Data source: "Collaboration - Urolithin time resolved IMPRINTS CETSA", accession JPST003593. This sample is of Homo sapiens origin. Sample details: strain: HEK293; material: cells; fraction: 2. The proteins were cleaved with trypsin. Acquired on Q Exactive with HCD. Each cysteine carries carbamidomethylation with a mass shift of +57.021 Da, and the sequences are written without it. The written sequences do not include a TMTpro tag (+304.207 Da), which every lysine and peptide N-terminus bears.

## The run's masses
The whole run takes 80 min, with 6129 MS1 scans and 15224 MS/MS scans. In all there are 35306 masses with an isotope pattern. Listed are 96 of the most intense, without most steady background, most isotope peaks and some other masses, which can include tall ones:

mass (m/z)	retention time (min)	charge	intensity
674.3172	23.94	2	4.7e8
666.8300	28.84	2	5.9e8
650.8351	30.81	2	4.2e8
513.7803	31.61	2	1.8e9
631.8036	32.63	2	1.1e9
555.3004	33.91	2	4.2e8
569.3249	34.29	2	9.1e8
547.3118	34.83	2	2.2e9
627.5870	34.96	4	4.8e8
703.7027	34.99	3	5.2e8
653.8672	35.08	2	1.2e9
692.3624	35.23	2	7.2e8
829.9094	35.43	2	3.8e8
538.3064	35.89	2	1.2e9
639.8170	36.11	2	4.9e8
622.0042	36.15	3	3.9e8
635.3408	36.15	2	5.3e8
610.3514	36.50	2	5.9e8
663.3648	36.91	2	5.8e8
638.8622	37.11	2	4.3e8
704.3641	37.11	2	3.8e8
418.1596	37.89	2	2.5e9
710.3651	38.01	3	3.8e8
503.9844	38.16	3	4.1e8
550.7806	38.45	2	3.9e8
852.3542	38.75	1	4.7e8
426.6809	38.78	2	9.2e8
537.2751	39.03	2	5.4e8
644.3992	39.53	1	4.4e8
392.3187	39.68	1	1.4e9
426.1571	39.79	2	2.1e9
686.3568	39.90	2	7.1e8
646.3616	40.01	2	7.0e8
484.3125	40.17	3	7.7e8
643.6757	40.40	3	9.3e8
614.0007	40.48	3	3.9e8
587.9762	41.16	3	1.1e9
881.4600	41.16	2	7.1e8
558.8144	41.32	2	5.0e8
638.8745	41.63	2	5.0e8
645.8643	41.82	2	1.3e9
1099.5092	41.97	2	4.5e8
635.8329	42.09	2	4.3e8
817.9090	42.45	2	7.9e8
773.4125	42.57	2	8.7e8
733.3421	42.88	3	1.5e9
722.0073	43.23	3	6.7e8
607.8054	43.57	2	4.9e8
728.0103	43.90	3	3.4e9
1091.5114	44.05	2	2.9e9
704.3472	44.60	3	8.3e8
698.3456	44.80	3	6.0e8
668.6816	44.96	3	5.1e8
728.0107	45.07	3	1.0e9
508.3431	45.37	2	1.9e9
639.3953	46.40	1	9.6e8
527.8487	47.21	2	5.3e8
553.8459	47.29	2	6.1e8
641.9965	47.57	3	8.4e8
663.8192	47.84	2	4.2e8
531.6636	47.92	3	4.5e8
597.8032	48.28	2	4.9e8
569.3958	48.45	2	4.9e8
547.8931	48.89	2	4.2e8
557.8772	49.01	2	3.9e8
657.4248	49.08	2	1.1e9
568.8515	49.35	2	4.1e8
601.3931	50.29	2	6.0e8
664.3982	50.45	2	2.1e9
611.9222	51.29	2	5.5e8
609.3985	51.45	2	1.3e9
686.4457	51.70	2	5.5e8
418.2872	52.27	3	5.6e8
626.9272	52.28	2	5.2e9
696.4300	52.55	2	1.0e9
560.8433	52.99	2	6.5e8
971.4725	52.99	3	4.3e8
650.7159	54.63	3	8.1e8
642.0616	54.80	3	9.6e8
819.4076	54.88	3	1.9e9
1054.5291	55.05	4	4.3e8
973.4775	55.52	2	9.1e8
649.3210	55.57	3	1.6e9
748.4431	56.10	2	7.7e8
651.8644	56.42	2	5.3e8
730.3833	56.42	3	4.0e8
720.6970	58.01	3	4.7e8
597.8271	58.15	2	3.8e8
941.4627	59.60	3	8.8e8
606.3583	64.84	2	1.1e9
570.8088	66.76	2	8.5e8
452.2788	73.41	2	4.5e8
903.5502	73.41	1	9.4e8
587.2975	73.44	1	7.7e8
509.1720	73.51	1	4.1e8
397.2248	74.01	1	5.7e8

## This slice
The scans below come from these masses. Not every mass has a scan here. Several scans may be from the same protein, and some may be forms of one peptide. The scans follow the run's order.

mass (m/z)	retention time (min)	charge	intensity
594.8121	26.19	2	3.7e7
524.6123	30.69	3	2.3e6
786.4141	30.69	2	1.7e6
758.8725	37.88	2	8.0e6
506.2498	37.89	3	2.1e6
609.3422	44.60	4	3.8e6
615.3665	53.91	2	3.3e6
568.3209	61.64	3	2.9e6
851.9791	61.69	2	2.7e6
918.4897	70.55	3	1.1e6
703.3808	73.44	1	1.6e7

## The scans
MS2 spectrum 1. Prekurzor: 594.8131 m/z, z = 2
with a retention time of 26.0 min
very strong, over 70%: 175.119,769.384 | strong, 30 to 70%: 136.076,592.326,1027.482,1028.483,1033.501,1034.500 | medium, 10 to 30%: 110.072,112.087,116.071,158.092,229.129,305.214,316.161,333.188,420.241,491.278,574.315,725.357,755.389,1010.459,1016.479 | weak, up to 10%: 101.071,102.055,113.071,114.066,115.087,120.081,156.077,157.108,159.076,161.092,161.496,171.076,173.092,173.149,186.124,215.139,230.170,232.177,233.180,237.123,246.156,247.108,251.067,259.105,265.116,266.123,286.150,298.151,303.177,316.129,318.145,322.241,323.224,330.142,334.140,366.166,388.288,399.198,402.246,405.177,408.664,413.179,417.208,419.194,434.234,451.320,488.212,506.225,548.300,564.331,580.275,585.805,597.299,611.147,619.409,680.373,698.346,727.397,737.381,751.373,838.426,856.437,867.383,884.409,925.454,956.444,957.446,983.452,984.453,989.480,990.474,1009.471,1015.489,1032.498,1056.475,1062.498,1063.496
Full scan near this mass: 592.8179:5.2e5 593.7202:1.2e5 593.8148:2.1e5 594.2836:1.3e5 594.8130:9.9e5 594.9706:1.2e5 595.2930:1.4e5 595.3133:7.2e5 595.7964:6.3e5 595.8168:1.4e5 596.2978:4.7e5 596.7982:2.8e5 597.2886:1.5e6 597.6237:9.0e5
What each peak is:
175.119	y1
246.156	y2
333.188	y3
434.234	y4
597.299	y5
698.346	y6
769.384	y7
420.241	b1
491.278	b2
592.326	b3
755.389	b4
856.437	b5
157.108	y1-H2O
158.092	y1-NH3
229.129	y2-NH3
316.161	y3-NH3
417.208	y4-NH3
580.275	y5-NH3
751.373	y7-H2O
574.315	b3-H2O
737.381	b4-H2O
838.426	b5-H2O
925.454	b6-H2O
564.331	a3
727.397	a4
585.805	precursor-H2O++
159.076	internal SA
173.092	internal AT
237.123	internal TY-CO
247.108	internal TY-H2O
265.116	internal TY
366.166	internal TYT
112.087	imm R-NH3
136.076	imm Y
305.214	cleaved tag
Best match: DATYTSAR
Chance of being right: 99%
Runners-up: none found

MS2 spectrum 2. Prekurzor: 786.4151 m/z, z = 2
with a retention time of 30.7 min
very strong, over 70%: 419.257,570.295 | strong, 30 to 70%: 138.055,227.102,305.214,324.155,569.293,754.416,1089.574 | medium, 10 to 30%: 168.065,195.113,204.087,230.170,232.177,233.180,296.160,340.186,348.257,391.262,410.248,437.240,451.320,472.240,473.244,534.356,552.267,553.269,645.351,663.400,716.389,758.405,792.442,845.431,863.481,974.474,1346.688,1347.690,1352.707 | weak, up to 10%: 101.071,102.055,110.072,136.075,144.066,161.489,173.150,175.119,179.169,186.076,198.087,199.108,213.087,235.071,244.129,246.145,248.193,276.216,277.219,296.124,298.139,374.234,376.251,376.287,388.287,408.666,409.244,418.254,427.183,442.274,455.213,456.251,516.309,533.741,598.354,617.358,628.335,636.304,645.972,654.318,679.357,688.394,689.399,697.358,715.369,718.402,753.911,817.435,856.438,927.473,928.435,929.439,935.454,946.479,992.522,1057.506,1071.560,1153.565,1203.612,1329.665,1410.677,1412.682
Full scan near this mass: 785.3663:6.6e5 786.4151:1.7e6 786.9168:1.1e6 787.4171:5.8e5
What each peak is:
451.320	y1
598.354	y2
856.438	y4
927.473	y5
1153.565	y7
419.257	b1
516.309	b2
645.351	b3
716.389	b4
845.431	b5
974.474	b6
534.356	y2-CH4SO
663.400	y3-CH4SO
792.442	y4-CH4SO
863.481	y5-CH4SO
992.522	y6-CH4SO
1089.574	y7-CH4SO
1057.506	b7-CH4SO
391.262	a1
617.358	a3
688.394	a4
817.435	a5
946.479	a6
754.416	precursor-CH4SO++
298.139	internal PEA
427.183	internal PEAE
102.055	imm E
305.214	cleaved tag
Best match: NPEAEEM[Oxidation]K
Chance of being right: 99%
Runners-up: none found

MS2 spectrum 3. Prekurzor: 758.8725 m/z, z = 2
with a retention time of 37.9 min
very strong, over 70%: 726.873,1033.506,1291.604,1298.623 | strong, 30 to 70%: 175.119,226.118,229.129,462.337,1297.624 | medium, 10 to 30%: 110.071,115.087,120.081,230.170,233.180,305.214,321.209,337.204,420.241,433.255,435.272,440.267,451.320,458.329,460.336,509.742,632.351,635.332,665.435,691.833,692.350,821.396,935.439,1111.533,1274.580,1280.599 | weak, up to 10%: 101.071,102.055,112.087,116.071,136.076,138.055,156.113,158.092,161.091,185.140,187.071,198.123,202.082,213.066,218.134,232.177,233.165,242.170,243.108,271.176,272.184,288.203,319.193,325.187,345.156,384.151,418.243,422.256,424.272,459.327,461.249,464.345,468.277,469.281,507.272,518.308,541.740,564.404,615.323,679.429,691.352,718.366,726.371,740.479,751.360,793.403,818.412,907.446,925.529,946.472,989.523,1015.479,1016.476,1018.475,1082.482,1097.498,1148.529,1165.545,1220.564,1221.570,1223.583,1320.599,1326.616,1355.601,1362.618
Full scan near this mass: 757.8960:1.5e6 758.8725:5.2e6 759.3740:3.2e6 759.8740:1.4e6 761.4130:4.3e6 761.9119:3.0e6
What each peak is:
175.119	y1
288.203	y2
435.272	y3
1097.498	y9
420.241	b1
507.272	b2
635.332	b3
692.350	b4
821.396	b5
935.439	b6
1082.482	b7
158.092	y1-NH3
271.176	y2-NH3
418.243	y3-NH3
518.308	y4-CH4SO
632.351	y5-CH4SO
818.412	y7-CH4SO
946.472	y8-CH4SO
1033.506	y9-CH4SO
1018.475	b7-CH4SO
1165.545	b8-CH4SO
793.403	a5
907.446	a6
726.873	precursor-CH4SO++
101.071	imm Q
102.055	imm E
112.087	imm R-NH3
120.081	imm F
305.214	cleaved tag
Best match: DSQGENM[Oxidation]FLR
Chance of being right: 99%
Runners-up: none found

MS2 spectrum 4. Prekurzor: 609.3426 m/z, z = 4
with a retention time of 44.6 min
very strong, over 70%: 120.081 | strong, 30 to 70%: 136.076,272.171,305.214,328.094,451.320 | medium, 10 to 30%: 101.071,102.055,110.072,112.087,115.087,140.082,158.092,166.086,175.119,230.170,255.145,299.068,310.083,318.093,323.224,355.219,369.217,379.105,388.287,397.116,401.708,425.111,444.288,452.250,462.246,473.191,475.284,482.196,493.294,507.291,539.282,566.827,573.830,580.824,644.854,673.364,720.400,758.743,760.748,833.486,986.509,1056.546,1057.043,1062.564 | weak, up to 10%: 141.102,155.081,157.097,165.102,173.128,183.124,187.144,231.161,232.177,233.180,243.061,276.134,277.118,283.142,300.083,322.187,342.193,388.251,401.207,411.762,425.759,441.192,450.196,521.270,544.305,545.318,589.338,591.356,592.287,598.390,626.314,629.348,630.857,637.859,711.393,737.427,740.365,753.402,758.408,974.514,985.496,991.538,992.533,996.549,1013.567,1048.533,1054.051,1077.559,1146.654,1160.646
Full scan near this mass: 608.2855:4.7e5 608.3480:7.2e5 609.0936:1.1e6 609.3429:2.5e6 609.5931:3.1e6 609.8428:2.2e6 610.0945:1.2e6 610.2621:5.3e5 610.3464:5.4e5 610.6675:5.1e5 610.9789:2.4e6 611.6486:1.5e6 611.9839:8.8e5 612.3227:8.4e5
What each peak is:
175.119	y1
272.171	y2
545.318	y7++
1146.654	y8
573.830	y8++
637.859	y9++
711.393	y10++
231.161	b1++
737.427	b3
369.217	b3++
425.759	b4++
1013.567	b5
507.291	b5++
1160.646	b6
580.824	b6++
644.854	b7++
673.364	b8++
158.092	y1-NH3
255.145	y2-NH3
629.348	y9-NH3++
591.356	b2-NH3
720.400	b3-NH3
833.486	b4-NH3
996.549	b5-NH3
283.142	internal QGP
101.071	imm Q
102.055	imm E
112.087	imm R-NH3
120.081	imm F
136.076	imm Y
305.214	cleaved tag
Best match: RFELYFQGPSSNKPR
Chance of being right: 99%
Runners-up: none found

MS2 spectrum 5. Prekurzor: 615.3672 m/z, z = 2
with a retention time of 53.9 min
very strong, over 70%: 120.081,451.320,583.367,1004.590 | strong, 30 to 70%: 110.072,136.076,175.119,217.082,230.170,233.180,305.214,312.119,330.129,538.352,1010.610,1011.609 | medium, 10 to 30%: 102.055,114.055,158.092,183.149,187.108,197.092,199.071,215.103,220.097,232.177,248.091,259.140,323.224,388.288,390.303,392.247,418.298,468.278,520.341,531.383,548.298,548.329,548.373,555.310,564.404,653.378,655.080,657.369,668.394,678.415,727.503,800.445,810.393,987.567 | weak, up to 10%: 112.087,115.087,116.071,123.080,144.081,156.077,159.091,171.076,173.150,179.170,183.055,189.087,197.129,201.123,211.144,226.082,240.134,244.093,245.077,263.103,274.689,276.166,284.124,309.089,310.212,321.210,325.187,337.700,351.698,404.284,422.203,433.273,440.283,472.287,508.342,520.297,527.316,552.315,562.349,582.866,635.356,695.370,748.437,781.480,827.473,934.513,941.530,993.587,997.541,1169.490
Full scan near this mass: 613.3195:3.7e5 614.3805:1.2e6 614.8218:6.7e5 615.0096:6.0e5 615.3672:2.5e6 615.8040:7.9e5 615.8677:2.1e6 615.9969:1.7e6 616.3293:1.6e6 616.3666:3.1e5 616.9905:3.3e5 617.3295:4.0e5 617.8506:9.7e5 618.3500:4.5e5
What each peak is:
175.119	y1
276.166	y2
552.315	y4
418.298	b1
531.383	b2
678.415	b3
158.092	y1-NH3
259.140	y2-NH3
422.203	y3-NH3
748.437	y6-CH4SO
727.503	b4-CH4SO
390.303	a1
583.367	precursor-CH4SO++
112.087	imm R-NH3
136.076	imm Y
305.214	cleaved tag
Best match: LLM[Oxidation]LYTR
Chance of being right: 90%
Runners-up: none found

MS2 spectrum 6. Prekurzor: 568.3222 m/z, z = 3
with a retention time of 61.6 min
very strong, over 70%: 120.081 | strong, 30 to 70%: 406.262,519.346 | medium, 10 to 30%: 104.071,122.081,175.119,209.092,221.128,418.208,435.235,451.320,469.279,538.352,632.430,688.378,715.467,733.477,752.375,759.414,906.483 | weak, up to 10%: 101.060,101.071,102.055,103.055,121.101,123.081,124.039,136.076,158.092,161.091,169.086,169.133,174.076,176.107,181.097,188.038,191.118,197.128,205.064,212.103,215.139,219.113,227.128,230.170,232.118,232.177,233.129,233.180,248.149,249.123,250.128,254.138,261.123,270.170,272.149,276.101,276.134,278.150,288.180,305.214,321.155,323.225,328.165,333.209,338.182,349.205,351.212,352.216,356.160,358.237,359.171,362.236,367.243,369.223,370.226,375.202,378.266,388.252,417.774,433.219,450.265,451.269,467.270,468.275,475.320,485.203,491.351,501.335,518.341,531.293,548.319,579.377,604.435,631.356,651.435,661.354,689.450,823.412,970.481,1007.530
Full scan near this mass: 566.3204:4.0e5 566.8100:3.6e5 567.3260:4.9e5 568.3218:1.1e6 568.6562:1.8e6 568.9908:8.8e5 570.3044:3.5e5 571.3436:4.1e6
What each peak is:
175.119	y1
338.182	y2
435.235	y3
548.319	y4
752.375	y6
823.412	y7
970.481	y8
406.262	b1
519.346	b2
632.430	b3
733.477	b4
158.092	y1-NH3
321.155	y2-NH3
418.208	y3-NH3
531.293	y4-NH3
631.356	y5-CH4SO
688.378	y6-CH4SO
759.414	y7-CH4SO
906.483	y8-CH4SO
1007.530	y9-CH4SO
501.335	b2-H2O
715.467	b4-H2O
378.266	a1
491.351	a2
604.435	a3
191.118	internal FA-CO
197.128	internal IT-H2O
205.064	internal GM[Oxidation]
215.139	internal IT
219.113	internal FA
221.128	internal TF-CO
233.129	internal PY-CO
249.123	internal TF
261.123	internal PY
276.101	internal AGM[Oxidation]
276.134	internal FAG
120.081	imm F
136.076	imm Y
305.214	cleaved tag
Best match: TLITFAGM[Oxidation]IPYR
Chance of being right: 99%
Runners-up: none found

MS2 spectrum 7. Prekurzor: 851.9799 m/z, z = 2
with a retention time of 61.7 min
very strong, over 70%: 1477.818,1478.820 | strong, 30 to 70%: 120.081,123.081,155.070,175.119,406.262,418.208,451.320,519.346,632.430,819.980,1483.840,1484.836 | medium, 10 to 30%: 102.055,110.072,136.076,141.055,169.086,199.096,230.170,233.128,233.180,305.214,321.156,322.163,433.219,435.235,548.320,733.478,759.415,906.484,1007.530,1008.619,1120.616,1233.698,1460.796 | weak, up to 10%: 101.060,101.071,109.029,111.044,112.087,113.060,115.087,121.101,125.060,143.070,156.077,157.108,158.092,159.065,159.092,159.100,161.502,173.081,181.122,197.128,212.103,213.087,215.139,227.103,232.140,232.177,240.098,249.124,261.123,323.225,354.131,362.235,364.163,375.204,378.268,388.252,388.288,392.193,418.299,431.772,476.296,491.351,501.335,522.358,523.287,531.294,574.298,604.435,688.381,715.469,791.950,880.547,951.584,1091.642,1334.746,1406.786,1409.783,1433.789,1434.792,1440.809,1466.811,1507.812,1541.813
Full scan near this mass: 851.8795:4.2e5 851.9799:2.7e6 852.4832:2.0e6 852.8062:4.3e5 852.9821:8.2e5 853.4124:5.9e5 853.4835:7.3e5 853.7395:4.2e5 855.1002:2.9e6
Same neutral mass as scan 6, in a different charge state and at about the same time. Shared peaks include scan 6's b1, b2, b3, b4, y1, y3 and y4.
What each peak is:
175.119	y1
435.235	y3
548.320	y4
406.262	b1
519.346	b2
632.430	b3
733.478	b4
880.547	b5
951.584	b6
157.108	y1-H2O
158.092	y1-NH3
321.156	y2-NH3
418.208	y3-NH3
531.294	y4-NH3
688.381	y6-CH4SO
759.415	y7-CH4SO
906.484	y8-CH4SO
1007.530	y9-CH4SO
1120.616	y10-CH4SO
1233.698	y11-CH4SO
501.335	b2-H2O
715.469	b4-H2O
1091.642	b8-CH4SO
378.268	a1
491.351	a2
604.435	a3
819.980	precursor-CH4SO++
112.087	imm R-NH3
120.081	imm F
136.076	imm Y
305.214	cleaved tag
Best match: TLITFAGM[Oxidation]IPYR
Chance of being right: 99%
Runners-up: none found

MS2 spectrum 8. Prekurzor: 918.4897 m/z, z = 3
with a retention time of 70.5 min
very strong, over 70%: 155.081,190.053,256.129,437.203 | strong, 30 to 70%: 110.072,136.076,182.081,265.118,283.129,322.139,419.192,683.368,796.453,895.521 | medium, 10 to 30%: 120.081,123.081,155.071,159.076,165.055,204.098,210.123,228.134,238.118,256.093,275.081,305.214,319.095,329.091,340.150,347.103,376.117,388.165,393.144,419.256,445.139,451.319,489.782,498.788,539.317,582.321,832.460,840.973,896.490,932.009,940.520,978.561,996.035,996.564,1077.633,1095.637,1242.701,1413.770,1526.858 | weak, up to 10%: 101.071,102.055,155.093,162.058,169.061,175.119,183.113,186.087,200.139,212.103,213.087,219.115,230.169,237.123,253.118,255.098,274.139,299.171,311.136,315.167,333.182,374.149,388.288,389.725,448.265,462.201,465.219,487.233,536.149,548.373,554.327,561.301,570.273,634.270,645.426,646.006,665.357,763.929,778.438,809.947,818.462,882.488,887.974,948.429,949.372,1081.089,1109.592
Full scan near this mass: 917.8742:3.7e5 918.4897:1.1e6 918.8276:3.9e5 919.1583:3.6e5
What each peak is:
182.081	y1
283.129	y2
340.150	y3
437.203	y4
419.256	b1
582.321	b2
683.368	b3
796.453	b4
895.521	b5
996.564	b6
1095.637	b7
1242.701	b8
1413.770	b10
1526.858	b11
832.460	b12++
896.490	b13++
932.009	b14++
996.035	b15++
1081.089	b17++
1109.592	b18++
265.118	y2-H2O
322.139	y3-H2O
419.192	y4-H2O
665.357	b3-H2O
778.438	b4-H2O
978.561	b6-H2O
1077.633	b7-H2O
887.974	b13-NH3++
554.327	a2
155.081	internal PG
159.076	internal GT
200.139	internal NL-CO
228.134	internal NL
238.118	internal PGT-H2O
256.129	internal PGT
299.171	internal QLG
465.219	internal HQAQ
101.071	imm Q
110.072	imm H
120.081	imm F
136.076	imm Y
305.214	cleaved tag
Best match: NYTLVTVFGNLHQAQLGGVPGTY
Chance of being right: 99%
Runners-up: none found

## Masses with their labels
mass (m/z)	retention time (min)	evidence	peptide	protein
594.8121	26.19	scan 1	DATYTSAR	MCM7
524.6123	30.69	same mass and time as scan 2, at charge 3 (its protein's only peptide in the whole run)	NPEAEEM[Oxidation]K	CUEDC2 (rests on one peptide)
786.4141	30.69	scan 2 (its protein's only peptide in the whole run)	NPEAEEM[Oxidation]K	CUEDC2 (rests on one peptide)
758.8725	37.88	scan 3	DSQGENM[Oxidation]FLR	NUP93
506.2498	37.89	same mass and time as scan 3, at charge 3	DSQGENM[Oxidation]FLR	NUP93
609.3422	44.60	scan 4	RFELYFQGPSSNKPR	MCM7
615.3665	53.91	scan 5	LLM[Oxidation]LYTR	NUP93
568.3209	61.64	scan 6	TLITFAGM[Oxidation]IPYR	NUP93
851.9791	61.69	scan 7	TLITFAGM[Oxidation]IPYR	NUP93
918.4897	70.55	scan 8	NYTLVTVFGNLHQAQLGGVPGTY	NUP93
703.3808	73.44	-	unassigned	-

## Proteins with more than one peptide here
- Scans 1 and 4: 2 peptides of DNA replication licensing factor MCM7 (MCM7, P33993). These scans cover residues 133-147 and 597-604 of its 719 residues.
- Scans 3, 5, 6, 7 and 8: 4 peptides of Nuclear pore complex protein Nup93 (NUP93, Q8N1F7). These scans cover residues 268-290, 531-537, 559-568 and 791-802 of its 819 residues.